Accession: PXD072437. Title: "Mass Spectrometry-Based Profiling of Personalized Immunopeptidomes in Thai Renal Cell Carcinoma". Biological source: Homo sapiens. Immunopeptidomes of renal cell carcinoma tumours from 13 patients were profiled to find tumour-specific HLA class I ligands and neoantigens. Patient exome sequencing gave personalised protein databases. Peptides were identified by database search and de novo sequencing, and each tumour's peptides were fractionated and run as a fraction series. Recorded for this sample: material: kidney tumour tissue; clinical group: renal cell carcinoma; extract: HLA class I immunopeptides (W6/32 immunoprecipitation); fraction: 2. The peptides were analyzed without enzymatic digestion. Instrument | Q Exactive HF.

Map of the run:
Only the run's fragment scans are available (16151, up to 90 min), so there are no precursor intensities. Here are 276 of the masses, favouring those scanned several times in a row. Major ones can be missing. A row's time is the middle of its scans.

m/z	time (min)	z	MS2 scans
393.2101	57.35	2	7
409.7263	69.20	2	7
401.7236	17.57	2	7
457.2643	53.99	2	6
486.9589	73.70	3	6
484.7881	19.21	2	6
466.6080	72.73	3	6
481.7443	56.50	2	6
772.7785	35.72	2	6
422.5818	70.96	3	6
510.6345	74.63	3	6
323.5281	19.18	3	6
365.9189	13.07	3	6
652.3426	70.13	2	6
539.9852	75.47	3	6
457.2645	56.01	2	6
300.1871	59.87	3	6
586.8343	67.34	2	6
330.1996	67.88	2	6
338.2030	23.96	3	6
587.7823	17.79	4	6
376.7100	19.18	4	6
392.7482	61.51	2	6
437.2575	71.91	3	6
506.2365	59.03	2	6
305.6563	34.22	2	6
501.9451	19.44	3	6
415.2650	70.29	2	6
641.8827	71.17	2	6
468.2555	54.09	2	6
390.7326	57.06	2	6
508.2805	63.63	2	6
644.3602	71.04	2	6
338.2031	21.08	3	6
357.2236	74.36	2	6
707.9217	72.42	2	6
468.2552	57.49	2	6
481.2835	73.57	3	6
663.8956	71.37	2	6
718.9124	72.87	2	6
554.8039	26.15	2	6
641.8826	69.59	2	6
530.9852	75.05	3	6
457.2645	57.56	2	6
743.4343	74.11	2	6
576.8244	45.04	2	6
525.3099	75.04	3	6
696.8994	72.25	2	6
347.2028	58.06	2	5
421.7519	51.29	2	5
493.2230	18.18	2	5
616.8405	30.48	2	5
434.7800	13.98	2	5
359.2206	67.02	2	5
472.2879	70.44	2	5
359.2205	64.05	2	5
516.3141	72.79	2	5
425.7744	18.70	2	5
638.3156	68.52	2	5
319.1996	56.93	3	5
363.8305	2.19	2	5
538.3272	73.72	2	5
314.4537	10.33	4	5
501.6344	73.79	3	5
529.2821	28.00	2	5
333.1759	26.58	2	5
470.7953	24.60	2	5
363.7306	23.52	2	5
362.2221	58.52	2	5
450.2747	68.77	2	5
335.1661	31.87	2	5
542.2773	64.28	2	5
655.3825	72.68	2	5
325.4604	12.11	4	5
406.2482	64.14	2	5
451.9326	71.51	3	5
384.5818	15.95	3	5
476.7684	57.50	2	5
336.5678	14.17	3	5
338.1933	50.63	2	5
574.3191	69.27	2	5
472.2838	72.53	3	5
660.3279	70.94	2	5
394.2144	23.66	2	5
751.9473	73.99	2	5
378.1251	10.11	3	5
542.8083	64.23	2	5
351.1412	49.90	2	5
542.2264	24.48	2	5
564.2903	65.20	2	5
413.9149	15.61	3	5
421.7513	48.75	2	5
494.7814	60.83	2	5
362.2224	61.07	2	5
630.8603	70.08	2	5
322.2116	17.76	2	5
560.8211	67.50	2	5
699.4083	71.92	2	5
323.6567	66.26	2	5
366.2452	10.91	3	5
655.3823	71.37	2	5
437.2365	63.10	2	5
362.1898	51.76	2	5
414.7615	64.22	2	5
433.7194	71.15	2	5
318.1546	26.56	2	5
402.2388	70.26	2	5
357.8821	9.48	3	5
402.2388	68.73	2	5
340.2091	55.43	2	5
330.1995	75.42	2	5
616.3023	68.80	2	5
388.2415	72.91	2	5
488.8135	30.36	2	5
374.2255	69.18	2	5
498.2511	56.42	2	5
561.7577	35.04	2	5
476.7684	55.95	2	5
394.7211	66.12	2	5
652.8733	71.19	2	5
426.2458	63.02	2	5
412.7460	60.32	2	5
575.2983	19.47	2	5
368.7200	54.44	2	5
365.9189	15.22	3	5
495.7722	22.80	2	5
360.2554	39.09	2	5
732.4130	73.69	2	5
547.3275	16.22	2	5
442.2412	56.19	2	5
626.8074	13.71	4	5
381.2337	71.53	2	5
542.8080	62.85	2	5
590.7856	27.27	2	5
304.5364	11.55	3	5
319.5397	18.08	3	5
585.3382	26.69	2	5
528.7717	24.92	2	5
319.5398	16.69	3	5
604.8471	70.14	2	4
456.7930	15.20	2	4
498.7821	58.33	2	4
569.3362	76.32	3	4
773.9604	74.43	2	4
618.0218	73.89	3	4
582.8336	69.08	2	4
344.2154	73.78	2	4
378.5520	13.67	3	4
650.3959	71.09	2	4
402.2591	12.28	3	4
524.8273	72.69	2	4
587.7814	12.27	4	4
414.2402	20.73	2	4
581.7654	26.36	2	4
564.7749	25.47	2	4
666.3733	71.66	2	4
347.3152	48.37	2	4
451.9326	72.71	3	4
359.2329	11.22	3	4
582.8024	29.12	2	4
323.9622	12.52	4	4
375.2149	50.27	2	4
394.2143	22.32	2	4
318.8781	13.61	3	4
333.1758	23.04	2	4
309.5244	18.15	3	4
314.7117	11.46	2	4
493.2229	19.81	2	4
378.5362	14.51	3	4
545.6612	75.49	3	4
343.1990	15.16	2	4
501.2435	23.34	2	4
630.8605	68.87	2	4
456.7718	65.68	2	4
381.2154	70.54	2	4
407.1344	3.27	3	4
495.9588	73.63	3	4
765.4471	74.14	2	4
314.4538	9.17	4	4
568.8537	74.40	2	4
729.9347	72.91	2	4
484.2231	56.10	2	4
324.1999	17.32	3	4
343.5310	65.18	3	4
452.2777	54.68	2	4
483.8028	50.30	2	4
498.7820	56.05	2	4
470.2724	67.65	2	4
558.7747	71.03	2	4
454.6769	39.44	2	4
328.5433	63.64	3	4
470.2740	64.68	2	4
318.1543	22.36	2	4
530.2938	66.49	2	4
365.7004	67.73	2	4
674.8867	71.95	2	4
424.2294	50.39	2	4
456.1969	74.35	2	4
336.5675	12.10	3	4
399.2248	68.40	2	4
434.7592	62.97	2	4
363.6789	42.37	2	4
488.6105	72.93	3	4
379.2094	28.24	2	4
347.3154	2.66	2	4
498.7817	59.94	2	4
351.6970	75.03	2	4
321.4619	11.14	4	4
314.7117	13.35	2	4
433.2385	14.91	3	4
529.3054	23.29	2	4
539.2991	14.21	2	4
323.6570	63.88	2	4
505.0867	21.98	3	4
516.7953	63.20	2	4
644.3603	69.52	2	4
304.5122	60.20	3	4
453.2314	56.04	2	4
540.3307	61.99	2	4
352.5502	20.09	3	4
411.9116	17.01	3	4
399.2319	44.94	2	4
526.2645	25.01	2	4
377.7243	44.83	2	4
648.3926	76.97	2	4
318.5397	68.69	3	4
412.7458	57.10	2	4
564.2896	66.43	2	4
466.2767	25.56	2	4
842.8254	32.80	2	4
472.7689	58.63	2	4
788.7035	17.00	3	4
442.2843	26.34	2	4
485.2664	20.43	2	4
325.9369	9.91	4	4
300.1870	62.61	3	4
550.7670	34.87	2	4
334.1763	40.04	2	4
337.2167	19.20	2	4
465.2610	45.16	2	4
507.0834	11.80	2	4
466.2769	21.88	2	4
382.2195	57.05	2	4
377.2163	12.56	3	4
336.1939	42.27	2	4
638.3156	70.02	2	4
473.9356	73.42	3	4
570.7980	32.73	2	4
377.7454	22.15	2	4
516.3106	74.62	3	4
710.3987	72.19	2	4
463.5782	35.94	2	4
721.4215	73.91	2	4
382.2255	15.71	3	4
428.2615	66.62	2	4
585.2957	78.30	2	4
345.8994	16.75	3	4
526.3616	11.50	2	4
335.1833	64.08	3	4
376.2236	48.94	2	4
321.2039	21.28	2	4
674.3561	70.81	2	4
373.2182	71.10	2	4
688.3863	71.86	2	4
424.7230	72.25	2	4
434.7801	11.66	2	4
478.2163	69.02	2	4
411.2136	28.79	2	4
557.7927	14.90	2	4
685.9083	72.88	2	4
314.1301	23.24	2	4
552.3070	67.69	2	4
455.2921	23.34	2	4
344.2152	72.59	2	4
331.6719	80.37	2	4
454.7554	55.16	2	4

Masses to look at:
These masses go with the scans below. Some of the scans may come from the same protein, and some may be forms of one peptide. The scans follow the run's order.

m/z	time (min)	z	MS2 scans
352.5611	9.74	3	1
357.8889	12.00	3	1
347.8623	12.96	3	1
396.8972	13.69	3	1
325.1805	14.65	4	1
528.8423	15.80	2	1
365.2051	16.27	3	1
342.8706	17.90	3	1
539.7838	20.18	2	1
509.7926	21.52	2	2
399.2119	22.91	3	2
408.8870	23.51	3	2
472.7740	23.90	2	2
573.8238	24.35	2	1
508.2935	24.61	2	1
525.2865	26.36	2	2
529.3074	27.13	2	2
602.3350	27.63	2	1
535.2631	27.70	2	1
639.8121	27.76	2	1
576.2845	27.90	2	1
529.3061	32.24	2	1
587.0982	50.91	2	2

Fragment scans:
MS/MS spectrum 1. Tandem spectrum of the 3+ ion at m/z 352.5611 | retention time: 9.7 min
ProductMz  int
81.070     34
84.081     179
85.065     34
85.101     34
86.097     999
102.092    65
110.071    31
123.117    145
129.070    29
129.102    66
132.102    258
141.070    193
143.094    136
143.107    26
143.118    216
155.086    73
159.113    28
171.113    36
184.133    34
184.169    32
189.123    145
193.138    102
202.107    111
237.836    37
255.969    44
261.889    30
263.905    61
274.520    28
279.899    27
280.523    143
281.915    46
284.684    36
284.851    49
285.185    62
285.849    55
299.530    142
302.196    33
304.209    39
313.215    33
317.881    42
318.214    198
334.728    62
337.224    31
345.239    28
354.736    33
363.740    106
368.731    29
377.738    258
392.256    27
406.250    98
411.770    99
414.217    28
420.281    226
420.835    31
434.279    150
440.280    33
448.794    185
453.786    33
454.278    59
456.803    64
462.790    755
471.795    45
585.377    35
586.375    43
What it could be:
- RRLKAELGI, 0.90
From: Isopentenyl-diphosphate Delta-isomerase 1 (IDI1, Q13907)
What each peak is: imm K-NH3 (84.081), imm L/I (86.097), y1 (132.102), y2-H2O (171.113), y2 (189.123), b5-H2O^2 (304.209), b6-H2O^2 (368.731), b6^2 (377.738), b7^2 (434.279), b8-H2O^2 (453.786), b8-NH3^2 (454.278), b8^2 (462.790)

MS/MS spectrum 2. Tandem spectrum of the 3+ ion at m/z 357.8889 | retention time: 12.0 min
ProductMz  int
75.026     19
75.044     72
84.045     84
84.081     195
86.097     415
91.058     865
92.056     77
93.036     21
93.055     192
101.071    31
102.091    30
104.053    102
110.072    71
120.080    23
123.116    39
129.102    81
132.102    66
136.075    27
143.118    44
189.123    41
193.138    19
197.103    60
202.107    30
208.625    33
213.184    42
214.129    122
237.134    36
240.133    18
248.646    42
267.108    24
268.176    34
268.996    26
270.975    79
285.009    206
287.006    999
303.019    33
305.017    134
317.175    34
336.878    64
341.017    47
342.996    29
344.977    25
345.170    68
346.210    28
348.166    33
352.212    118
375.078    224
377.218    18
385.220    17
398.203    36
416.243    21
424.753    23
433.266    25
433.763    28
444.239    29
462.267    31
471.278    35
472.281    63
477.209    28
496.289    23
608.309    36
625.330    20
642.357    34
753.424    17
What it could be:
- KRLDEKLGI, 0.98
From: Protein PRRC2C (PRRC2C, Q9Y520)
What each peak is: imm E-H2O (84.045), imm K-NH3 (84.081), imm L/I (86.097), y1 (132.102), y2 (189.123), b4-NH3^2 (248.646), b2-NH3 (268.176), precursor-NH3^3 (352.212), b6-NH3^2 (377.218), y7-H2O^2 (385.220), b7-H2O^2 (433.266), b7-NH3^2 (433.763), b8-NH3^2 (462.267), y8^2 (472.281), b4-NH3 (496.289), b5-NH3 (625.330), b5 (642.357), b6-NH3 (753.424)

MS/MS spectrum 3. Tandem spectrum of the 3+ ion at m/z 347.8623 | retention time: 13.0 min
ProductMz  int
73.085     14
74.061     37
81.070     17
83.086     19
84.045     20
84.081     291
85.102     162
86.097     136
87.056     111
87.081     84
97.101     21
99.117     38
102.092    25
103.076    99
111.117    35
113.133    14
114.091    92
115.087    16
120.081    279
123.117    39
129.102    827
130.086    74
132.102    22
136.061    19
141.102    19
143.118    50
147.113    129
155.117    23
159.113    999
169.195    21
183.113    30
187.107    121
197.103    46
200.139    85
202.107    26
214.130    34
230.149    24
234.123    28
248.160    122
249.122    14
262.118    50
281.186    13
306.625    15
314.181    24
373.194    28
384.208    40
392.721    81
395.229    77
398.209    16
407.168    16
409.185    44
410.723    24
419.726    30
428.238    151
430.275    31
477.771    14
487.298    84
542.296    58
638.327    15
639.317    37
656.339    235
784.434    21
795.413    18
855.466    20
What it could be:
- SVAKNFFTK, 0.99
From: RalBP1-associated Eps domain-containing protein 2 (REPS2, Q8NFH8)
What each peak is: y1^2 (74.061), imm K-NH3 (84.081), imm N (87.056), imm F (120.081), y1-H2O (129.102), y1-NH3 (130.086), y1 (147.113), a2 (159.113), b2 (187.107), AK internal (200.139), a3 (230.149), NF-CO internal (234.123), y2 (248.160), FT internal (249.122), NF internal (262.118), AKN internal (314.181), y6-NH3^2 (384.208), y6^2 (392.721), y3 (395.229), NFF internal (409.185), y7-NH3^2 (419.726), y7^2 (428.238), y8^2 (477.771), y4 (542.296), y5-H2O (638.327), y5-NH3 (639.317), y5 (656.339), y6 (784.434), y7 (855.466)

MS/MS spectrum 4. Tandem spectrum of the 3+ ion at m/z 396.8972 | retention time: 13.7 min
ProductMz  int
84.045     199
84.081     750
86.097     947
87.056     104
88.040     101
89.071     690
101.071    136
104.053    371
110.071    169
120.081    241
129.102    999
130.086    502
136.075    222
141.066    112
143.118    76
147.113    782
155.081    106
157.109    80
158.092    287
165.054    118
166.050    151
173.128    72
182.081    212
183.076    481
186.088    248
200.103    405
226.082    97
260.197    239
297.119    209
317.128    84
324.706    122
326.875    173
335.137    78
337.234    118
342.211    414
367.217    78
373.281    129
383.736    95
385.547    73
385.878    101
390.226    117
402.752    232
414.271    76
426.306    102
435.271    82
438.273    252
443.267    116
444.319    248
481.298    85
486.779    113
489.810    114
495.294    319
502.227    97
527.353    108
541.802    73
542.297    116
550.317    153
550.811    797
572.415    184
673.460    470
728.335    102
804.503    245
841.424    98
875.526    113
What it could be:
- AQNAMTKALLK, 0.99
From: Stomatin-like protein 1 (STOML1, Q9UBI4)
What each peak is: imm Q-NH3 (84.045), imm K-NH3 (84.081), imm L/I (86.097), imm N (87.056), imm Q (101.071), imm M (104.053), y1-H2O (129.102), y1-NH3 (130.086), y1 (147.113), NA-CO internal (158.092), b2-NH3 (183.076), NA internal (186.088), b2 (200.103), y2 (260.197), b3-NH3 (297.119), NAM internal (317.128), y6^2 (337.234), y3 (373.281), y7^2 (402.752), TKAL internal (414.271), y4-H2O (426.306), y8^2 (438.273), y4 (444.319), y9-NH3^2 (486.779), y9^2 (495.294), y10-H2O^2 (550.317), y10-NH3^2 (550.811), y5 (572.415), y6 (673.460), b7-NH3 (728.335), y7 (804.503)

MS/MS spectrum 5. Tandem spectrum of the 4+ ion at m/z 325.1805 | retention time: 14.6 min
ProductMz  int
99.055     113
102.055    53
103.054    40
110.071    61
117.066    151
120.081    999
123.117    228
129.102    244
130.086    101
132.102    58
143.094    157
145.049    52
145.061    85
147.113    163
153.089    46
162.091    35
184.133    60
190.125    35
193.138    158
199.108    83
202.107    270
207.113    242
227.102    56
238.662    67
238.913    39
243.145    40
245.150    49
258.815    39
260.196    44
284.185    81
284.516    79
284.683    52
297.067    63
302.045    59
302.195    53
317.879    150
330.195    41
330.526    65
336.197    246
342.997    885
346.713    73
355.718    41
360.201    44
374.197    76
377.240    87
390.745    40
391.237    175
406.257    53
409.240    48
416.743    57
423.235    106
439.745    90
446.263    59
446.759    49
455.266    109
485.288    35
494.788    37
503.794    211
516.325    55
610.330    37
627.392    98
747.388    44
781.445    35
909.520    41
What it could be:
- GSFPENLRHLK, 0.99
From: HLA class II histocompatibility antigen gamma chain (CD74, P04233)
What each peak is: imm E (102.055), imm H (110.071), a2 (117.066), imm F (120.081), y1-H2O (129.102), y1-NH3 (130.086), b2 (145.061), y1 (147.113), y2 (260.196), y8^3 (336.197), y6^2 (390.745), y7-H2O^2 (446.263), y7^2 (455.266), y8-H2O^2 (494.788), y8^2 (503.794), PENLR internal (610.330), PENLRH internal (747.388), y7 (909.520)

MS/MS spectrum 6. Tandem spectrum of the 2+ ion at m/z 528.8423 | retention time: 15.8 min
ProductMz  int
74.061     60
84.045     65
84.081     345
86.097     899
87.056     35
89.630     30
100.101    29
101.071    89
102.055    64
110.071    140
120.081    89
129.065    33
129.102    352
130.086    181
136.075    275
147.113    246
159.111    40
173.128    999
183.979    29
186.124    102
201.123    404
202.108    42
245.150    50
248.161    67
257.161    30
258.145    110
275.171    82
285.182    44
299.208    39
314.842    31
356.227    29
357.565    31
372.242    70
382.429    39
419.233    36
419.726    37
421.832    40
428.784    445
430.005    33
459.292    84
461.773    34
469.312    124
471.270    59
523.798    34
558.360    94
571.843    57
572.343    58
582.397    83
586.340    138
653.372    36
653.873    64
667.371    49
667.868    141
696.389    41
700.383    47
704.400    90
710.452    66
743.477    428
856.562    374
What it could be:
- SIIGKVAIQK, 0.98
From: Ras GTPase-activating protein 3 (RASA3, Q14644)
What each peak is: imm Q-NH3 (84.045), imm K-NH3 (84.081), imm L/I (86.097), imm Q (101.071), y1-H2O (129.102), y1-NH3 (130.086), y1 (147.113), a2 (173.128), GK internal (186.124), b2 (201.123), y2-H2O (257.161), y2-NH3 (258.145), y2 (275.171), IGK internal (299.208), GKVA internal (356.227), y7^2 (372.242), y8^2 (428.784), y4 (459.292), y5 (558.360), y7 (743.477), y8 (856.562)

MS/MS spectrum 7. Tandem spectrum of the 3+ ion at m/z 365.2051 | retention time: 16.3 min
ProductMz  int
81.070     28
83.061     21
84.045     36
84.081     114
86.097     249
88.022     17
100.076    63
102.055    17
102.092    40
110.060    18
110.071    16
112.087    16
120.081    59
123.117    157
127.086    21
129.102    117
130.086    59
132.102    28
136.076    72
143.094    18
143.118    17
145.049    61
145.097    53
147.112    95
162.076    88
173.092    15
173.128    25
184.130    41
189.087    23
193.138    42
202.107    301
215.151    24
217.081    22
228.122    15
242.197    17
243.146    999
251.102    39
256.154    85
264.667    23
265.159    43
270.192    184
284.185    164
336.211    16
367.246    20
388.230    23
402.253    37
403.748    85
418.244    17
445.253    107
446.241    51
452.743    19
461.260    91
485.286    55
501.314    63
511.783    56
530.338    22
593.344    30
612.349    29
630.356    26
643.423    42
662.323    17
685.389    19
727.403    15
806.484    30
What it could be:
- ATDYLRNLK, 0.99
From: Dystonin (DST, Q03001)
What each peak is: imm K-NH3 (84.081), imm L/I (86.097), imm R-NH3 (112.087), y1-H2O (129.102), y1-NH3 (130.086), imm Y (136.076), a2 (145.097), y1 (147.112), b2 (173.092), y6^2 (403.748), y7-NH3^2 (452.743), y7^2 (461.260), y8^2 (511.783), y4 (530.338), y5 (643.423), y6 (806.484)

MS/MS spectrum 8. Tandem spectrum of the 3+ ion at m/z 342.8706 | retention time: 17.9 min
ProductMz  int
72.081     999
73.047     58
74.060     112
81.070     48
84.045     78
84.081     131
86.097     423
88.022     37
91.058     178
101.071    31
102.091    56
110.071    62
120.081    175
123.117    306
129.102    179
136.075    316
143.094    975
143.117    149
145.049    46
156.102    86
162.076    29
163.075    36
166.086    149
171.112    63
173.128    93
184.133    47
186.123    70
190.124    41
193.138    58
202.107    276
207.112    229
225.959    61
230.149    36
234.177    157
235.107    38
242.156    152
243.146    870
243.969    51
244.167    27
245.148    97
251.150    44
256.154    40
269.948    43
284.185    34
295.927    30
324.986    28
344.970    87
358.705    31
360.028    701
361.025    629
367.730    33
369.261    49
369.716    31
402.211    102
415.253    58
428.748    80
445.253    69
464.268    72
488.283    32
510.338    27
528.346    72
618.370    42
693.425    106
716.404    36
What it could be:
- VAYGKTKIF, 0.45
- other, 0.55
From: Unconventional myosin-Id (MYO1D, O94832), if the peptide is right
What each peak is: imm V (72.081), imm T (74.060), imm K-NH3 (84.081), imm L/I (86.097), imm F (120.081), imm Y (136.075), a2 (143.117), y1 (166.086), b2 (171.112), y7^2 (428.748), y8^2 (464.268), y6 (693.425)

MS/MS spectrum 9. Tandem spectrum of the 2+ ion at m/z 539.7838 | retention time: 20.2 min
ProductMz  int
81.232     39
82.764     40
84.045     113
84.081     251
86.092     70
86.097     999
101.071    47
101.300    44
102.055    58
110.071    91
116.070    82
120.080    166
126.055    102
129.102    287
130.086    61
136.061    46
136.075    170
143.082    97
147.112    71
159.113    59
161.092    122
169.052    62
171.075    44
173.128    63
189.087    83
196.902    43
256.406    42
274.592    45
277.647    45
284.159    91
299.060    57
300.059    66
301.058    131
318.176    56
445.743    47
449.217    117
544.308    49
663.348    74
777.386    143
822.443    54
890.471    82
What it could be:
- STINTIMGNK, 0.99
From: Large subunit GTPase 1 homolog (LSG1, Q9H089)
What each peak is: imm K-NH3 (84.081), imm L/I (86.097), y1-H2O (129.102), y1-NH3 (130.086), y1 (147.112), a2 (161.092), b2-H2O (171.075), b2 (189.087), b3-H2O (284.159), y3 (318.176), y8^2 (445.743), y4 (449.217), y6 (663.348), y7 (777.386), y8 (890.471)

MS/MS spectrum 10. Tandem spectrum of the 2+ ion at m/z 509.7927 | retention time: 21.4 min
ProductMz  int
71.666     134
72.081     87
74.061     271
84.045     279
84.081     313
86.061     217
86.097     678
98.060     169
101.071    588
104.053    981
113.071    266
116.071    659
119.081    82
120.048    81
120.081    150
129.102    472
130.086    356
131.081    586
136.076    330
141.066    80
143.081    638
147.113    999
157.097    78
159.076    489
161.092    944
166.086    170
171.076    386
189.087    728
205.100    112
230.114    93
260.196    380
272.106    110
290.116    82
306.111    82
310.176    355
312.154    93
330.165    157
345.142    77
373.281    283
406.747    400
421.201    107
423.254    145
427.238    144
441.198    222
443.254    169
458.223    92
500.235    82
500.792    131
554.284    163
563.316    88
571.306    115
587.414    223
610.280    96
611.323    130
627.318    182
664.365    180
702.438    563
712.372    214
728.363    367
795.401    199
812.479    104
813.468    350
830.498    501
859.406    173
What it could be:
- STQDTLLIK, 0.99
From: Matrix-remodeling-associated protein 5 (MXRA5, Q9NR99)
What each peak is: imm T (74.061), imm Q-NH3 (84.045), imm K-NH3 (84.081), imm L/I (86.097), imm Q (101.071), y1-H2O (129.102), y1-NH3 (130.086), y1 (147.113), a2 (161.092), b2-H2O (171.076), b2 (189.087), y2 (260.196), DTL-H2O internal (312.154), DTL internal (330.165), TQD internal (345.142), y3 (373.281), y7-H2O^2 (406.747), QDTL internal (458.223), precursor-H2O^2 (500.792), y5 (587.414), y6 (702.438), y7-H2O (812.479), y7-NH3 (813.468), y7 (830.498)

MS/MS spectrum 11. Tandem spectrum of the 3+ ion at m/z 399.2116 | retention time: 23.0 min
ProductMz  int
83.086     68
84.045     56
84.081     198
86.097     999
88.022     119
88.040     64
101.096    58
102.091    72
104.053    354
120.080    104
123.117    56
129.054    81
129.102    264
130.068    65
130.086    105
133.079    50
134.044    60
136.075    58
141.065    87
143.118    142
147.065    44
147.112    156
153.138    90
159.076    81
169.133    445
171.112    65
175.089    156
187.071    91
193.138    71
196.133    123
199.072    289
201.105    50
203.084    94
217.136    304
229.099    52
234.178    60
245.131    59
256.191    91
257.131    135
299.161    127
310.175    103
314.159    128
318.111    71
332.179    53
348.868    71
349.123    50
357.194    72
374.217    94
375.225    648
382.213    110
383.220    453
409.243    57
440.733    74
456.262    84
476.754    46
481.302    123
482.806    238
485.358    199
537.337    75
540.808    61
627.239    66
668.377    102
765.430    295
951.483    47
What it could be:
- LMADPMKVYK, 0.99
From: Nuclear receptor corepressor 2 (NCOR2, Q9Y618)
What each peak is: imm K-NH3 (84.081), imm L/I (86.097), imm D (88.040), imm M (104.053), y1-H2O (129.102), y1-NH3 (130.086), imm Y (136.075), y1 (147.112), a2 (217.136), b2 (245.131), y2 (310.175), MAD internal (318.111), PMK internal (357.194), y6^2 (383.220), y3 (409.243), y7^2 (440.733), PMKV internal (456.262), y4 (537.337), y5 (668.377), y6 (765.430)

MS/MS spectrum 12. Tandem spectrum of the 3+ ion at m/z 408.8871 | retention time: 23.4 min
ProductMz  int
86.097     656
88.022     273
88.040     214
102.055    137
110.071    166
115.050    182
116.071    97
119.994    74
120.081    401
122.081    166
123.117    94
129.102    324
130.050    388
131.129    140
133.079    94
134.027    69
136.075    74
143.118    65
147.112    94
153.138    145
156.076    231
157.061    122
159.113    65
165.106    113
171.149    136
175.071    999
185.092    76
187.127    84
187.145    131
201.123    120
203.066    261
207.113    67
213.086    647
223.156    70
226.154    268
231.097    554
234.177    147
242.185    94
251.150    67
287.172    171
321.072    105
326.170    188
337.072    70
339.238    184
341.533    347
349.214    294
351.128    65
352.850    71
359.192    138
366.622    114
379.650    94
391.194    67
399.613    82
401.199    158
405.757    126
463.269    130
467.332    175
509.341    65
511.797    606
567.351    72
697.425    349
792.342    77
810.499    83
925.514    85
What it could be:
- DSPDLPKLKPD, 0.99
From: Albumin (ALB, P02769, Bos taurus), a common contaminant
What each peak is: imm L/I (86.097), a1 (88.040), a2 (175.071), SP internal (185.092), b2 (203.066), y2-H2O (213.086), PK internal (226.154), y2 (231.097), KL internal (242.185), PDL internal (326.170), LPK internal (339.238), y9^3 (341.533), y6^2 (349.214), y3 (359.192), y7^2 (405.757), y8^2 (463.269), PKLK internal (467.332), y9^2 (511.797), y6 (697.425)

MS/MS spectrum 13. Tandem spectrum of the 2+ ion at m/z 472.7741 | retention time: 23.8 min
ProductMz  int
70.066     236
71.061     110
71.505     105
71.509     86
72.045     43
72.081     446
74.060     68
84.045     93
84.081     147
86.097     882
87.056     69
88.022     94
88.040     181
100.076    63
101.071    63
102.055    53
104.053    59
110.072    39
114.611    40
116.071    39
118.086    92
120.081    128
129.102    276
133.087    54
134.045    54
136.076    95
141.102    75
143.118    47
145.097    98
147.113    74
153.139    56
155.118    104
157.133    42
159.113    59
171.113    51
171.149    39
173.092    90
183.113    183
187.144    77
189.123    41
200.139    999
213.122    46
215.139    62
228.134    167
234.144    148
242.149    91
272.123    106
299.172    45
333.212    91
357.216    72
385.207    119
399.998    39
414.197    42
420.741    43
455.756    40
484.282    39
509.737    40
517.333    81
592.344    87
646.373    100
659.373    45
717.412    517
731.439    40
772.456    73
What it could be:
- NIAEALVSK, 0.99
From: Staphylococcal nuclease domain-containing protein 1 (SND1, Q7KZF4)
What each peak is: imm V (72.081), imm E-H2O (84.045), imm K-NH3 (84.081), imm L/I (86.097), a1 (87.056), imm E (102.055), y1-H2O (129.102), y1 (147.113), a2 (200.139), y4-NH3^2 (215.139), b2 (228.134), y2 (234.144), AEA internal (272.123), b3 (299.172), y3 (333.212), IAEA internal (385.207), y5 (517.333), y6 (646.373), y7 (717.412)

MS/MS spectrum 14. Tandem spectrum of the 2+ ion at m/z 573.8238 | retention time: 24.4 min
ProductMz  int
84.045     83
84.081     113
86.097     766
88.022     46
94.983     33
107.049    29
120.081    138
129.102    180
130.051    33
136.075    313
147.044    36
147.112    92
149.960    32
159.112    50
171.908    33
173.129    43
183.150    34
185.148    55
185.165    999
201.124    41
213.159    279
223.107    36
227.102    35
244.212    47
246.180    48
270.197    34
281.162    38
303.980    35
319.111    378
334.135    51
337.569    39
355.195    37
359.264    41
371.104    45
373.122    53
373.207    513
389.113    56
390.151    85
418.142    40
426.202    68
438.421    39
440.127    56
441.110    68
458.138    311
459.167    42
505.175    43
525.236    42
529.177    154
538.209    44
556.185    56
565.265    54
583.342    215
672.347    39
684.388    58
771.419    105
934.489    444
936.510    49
What it could be:
- VIYSTPLPEK, 0.99
From: Krueppel-like factor 3 (KLF3, P57682)
What each peak is: imm E-H2O (84.045), imm K-NH3 (84.081), imm L/I (86.097), y1-H2O (129.102), imm Y (136.075), y1 (147.112), a2 (185.165), b2 (213.159), PE internal (227.102), y3-H2O (355.195), y3 (373.207), y5 (583.342), y6 (684.388), y7 (771.419), y8 (934.489)

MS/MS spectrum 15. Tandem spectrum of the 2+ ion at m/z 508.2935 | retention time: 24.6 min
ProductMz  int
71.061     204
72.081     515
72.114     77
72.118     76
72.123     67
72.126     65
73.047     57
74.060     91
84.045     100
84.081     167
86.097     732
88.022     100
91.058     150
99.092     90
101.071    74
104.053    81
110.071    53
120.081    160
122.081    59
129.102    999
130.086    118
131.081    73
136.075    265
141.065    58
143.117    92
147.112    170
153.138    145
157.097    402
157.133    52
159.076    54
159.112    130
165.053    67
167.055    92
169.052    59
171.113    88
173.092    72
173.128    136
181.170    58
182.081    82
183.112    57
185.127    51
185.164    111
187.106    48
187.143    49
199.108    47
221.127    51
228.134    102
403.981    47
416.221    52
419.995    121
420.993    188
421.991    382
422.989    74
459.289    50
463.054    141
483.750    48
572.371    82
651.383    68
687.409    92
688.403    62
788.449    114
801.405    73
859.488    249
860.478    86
What it could be:
- GVATDIQALK, 0.99
From: Active breakpoint cluster region-related protein (ABR, Q12979) (or a close relative)
What each peak is: imm V (72.081), imm T (74.060), imm Q-NH3 (84.045), imm K-NH3 (84.081), imm L/I (86.097), imm Q (101.071), a2 (129.102), y1-NH3 (130.086), VA-CO internal (143.117), y1 (147.112), b2 (157.097), AL-CO internal (157.133), VA internal (171.113), AT internal (173.092), AL internal (185.127), b3 (228.134), y4 (459.289), y5 (572.371), y7 (788.449), y8 (859.488)

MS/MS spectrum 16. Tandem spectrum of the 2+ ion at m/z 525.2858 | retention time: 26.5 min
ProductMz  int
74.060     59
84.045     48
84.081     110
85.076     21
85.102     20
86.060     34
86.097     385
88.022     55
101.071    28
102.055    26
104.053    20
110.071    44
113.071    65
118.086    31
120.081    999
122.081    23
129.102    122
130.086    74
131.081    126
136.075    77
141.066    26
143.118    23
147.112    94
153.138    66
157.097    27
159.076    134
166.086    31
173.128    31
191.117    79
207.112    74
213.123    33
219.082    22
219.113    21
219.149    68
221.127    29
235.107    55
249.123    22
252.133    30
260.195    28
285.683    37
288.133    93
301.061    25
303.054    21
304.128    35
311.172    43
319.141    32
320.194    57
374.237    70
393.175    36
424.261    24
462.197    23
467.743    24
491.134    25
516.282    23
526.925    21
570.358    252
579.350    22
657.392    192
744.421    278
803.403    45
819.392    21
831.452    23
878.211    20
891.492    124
What it could be:
- GTFSSPVNLK, 0.99
From: Spermatogenesis-defective protein 39 homolog (VIPAS39, Q9H9C1)
What each peak is: imm T (74.060), imm K-NH3 (84.081), imm L/I (86.097), imm F (120.081), y1-H2O (129.102), y1-NH3 (130.086), a2 (131.081), b2-H2O (141.066), y1 (147.112), b2 (159.076), FS-CO internal (207.112), TF-CO internal (221.127), FS internal (235.107), TF internal (249.123), y2 (260.195), y5^2 (285.683), b3-H2O (288.133), PVN internal (311.172), y6-H2O^2 (320.194), y3 (374.237), b4 (393.175), b5-H2O (462.197), precursor-H2O^2 (516.282), y5 (570.358), y6 (657.392), y7 (744.421), y8 (891.492)

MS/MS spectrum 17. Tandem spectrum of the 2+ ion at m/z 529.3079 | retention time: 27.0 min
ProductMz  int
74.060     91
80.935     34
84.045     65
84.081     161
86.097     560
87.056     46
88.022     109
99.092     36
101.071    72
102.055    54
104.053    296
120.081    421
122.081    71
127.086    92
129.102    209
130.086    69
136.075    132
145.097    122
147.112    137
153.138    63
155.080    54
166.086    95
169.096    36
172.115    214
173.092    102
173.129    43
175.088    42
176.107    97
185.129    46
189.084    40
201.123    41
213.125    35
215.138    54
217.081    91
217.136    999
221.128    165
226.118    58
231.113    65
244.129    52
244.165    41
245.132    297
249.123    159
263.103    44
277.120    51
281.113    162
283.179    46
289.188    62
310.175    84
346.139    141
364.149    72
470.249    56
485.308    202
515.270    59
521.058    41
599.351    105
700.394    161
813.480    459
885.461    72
What it could be:
- MILTNPVAAK, 0.99
From: Testin (TES, Q9UGI8)
What each peak is: imm T (74.060), imm K-NH3 (84.081), imm L/I (86.097), imm N (87.056), imm M (104.053), y1-H2O (129.102), y1-NH3 (130.086), y1 (147.112), y2-NH3 (201.123), LT internal (215.138), a2 (217.136), b2 (245.132), y3 (289.188), y5 (485.308), y6 (599.351), y7 (700.394), y8 (813.480)

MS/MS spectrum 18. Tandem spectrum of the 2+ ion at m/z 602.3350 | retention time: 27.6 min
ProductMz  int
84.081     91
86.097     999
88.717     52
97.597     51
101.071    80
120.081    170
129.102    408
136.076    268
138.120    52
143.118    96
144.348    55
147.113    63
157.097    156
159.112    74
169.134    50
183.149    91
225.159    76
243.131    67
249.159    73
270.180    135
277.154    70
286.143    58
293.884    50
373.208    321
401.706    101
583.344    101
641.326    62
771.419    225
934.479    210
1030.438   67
Against scan 14, the neutral mass is about 57.02 Da heavier. The peaks in common include that scan's y1, y3, y5, y7 and y8. Shifted by that mass: scan 14's b2 to 270.180 (b3 here).
What it could be:
- GVIYSTPLPEK, 0.99
From: Krueppel-like factor 3 (KLF3, P57682)
What each peak is: imm K-NH3 (84.081), imm L/I (86.097), a2 (129.102), imm Y (136.076), y1 (147.113), b2 (157.097), IY-CO internal (249.159), b3 (270.180), IY internal (277.154), y3 (373.208), y5 (583.344), y7 (771.419), y8 (934.479)

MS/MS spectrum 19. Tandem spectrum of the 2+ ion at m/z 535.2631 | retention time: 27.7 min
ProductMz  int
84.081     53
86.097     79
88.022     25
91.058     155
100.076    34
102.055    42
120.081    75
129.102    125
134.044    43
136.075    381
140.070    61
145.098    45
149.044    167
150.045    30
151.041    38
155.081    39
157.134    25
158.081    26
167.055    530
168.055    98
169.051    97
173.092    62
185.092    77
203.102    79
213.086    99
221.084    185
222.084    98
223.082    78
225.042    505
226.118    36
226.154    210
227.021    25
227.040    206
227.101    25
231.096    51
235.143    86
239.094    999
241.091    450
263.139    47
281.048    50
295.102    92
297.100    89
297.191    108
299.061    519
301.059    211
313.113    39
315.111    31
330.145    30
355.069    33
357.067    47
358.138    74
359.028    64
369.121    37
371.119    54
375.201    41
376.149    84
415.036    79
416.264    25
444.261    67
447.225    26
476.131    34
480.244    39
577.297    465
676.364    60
What it could be:
- ETYVPKAFD, 0.99
From: Albumin (ALB, P02769, Bos taurus), a common contaminant
What each peak is: imm K-NH3 (84.081), a1 (102.055), imm F (120.081), y1 (134.044), imm Y (136.075), a2 (203.102), b2-H2O (213.086), b2 (231.096), b3-H2O (376.149), y4 (480.244), y5 (577.297), y6 (676.364)

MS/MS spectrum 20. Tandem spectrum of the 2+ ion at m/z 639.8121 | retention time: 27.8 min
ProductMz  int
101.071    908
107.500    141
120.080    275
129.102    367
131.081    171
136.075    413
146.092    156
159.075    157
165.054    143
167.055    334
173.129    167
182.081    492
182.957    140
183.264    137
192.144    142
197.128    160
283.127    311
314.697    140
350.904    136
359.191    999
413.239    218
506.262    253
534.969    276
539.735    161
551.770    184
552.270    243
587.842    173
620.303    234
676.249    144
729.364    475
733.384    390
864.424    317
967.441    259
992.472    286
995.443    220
What it could be:
- ASQQMLNFPDK, 0.99
From: SWI/SNF complex subunit SMARCC2 (SMARCC2, Q8TAQ2)
What each peak is: imm Q (101.071), imm F (120.080), y1-H2O (129.102), a2 (131.081), b2 (159.075), y3 (359.191), y4 (506.262), y9-H2O^2 (551.770), y9-NH3^2 (552.270), y5 (620.303), y6 (733.384), y7 (864.424), y8 (992.472)

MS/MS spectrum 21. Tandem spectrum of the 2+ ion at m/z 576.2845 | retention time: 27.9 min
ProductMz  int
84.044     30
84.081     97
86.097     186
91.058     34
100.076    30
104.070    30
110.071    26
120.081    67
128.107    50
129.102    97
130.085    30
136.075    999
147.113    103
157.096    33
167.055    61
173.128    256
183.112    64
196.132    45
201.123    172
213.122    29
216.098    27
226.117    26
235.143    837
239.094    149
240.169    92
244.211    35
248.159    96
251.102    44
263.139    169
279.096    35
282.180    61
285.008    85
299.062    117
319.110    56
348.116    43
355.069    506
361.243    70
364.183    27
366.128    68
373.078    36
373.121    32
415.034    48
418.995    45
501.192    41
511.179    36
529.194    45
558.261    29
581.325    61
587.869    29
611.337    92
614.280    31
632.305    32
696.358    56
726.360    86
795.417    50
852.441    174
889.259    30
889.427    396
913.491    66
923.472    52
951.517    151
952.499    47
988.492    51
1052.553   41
What it could be:
- YVYDSYITK, 0.99
From: Glycoprotein endo-alpha-1,2-mannosidase (MANEA, Q5SRI9)
What each peak is: imm K-NH3 (84.081), imm L/I (86.097), y1-H2O (129.102), y1-NH3 (130.085), imm Y (136.075), y1 (147.113), a2 (235.143), y2 (248.159), SY internal (251.102), b2 (263.139), YD internal (279.096), YDS-H2O internal (348.116), y3 (361.243), SYI internal (364.183), YDS internal (366.128), YDSY internal (529.194), y5 (611.337), y6 (726.360), y7 (889.427), y8 (988.492)

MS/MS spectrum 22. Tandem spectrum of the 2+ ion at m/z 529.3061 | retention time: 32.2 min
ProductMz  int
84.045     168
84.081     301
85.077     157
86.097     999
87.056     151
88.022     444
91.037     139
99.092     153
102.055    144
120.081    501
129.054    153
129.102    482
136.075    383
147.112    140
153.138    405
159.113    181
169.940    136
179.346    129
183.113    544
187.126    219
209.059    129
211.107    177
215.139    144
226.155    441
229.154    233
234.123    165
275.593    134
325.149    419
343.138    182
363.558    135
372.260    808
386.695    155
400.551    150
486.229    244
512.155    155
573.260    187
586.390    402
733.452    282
What it could be:
- [Gln->pyro-Glu]-QVNFTLPKK, 0.99
From: Rab11 family-interacting protein 1 (RAB11FIP1, Q6WKZ4)
What each peak is: a1 (84.045), imm K-NH3 (84.081), imm L/I (86.097), imm N (87.056), imm F (120.081), y1-H2O (129.102), y1 (147.112), a2 (183.113), b2 (211.107), TL internal (215.139), PK internal (226.155), b3 (325.149), y3 (372.260), b5 (573.260), y5 (586.390), y6 (733.452)

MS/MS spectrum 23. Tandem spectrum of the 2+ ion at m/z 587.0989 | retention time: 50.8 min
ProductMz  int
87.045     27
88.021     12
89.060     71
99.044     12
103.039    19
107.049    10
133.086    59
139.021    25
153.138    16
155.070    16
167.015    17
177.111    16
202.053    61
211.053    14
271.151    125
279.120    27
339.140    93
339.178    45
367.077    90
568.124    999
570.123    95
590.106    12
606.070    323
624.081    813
What it could be: none found

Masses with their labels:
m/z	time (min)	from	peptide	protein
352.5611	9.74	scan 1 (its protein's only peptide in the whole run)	RRLKAELGI	IDI1 (rests on one peptide)
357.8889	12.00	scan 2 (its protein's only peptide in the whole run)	KRLDEKLGI	PRRC2C (rests on one peptide)
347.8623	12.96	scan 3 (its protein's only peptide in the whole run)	SVAKNFFTK	REPS2 (rests on one peptide)
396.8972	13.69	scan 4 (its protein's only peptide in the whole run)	AQNAMTKALLK	STOML1 (rests on one peptide)
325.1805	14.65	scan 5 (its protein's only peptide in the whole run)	GSFPENLRHLK	CD74 (rests on one peptide)
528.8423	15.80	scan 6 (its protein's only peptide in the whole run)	SIIGKVAIQK	RASA3 (rests on one peptide)
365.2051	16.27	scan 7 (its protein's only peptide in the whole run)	ATDYLRNLK	DST (rests on one peptide)
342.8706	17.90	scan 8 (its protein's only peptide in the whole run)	VAYGKTKIF (only a guess)	MYO1D, if the peptide is right (rests on one peptide)
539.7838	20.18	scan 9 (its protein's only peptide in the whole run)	STINTIMGNK	LSG1 (rests on one peptide)
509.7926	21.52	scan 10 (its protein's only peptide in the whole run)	STQDTLLIK	MXRA5 (rests on one peptide)
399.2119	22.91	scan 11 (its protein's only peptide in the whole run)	LMADPMKVYK	NCOR2 (rests on one peptide)
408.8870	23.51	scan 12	DSPDLPKLKPD	ALB of Bos taurus, a contaminant
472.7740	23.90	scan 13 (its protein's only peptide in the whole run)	NIAEALVSK	SND1 (rests on one peptide)
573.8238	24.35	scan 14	VIYSTPLPEK	KLF3
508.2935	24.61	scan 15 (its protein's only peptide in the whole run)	GVATDIQALK	ABR (or a close relative) (rests on one peptide)
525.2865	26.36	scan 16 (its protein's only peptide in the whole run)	GTFSSPVNLK	VIPAS39 (rests on one peptide)
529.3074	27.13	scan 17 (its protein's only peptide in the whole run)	MILTNPVAAK	TES (rests on one peptide)
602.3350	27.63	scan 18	GVIYSTPLPEK	KLF3
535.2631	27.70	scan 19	ETYVPKAFD	ALB of Bos taurus, a contaminant
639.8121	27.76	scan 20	ASQQMLNFPDK	SMARCC2
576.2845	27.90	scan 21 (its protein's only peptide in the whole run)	YVYDSYITK	MANEA (rests on one peptide)
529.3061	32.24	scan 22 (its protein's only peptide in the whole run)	[Gln->pyro-Glu]-QVNFTLPKK	RAB11FIP1 (rests on one peptide)
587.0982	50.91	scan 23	unknown	-

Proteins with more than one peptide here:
- Scans 12 and 19: 2 peptides of Albumin (ALB, P02769, Bos taurus), a common contaminant. These scans cover residues 132-142 and 518-526 of its 607 residues.
- Scans 14 and 18: 2 peptides of Krueppel-like factor 3 (KLF3, P57682). These scans cover residues 35-45 of its 345 residues.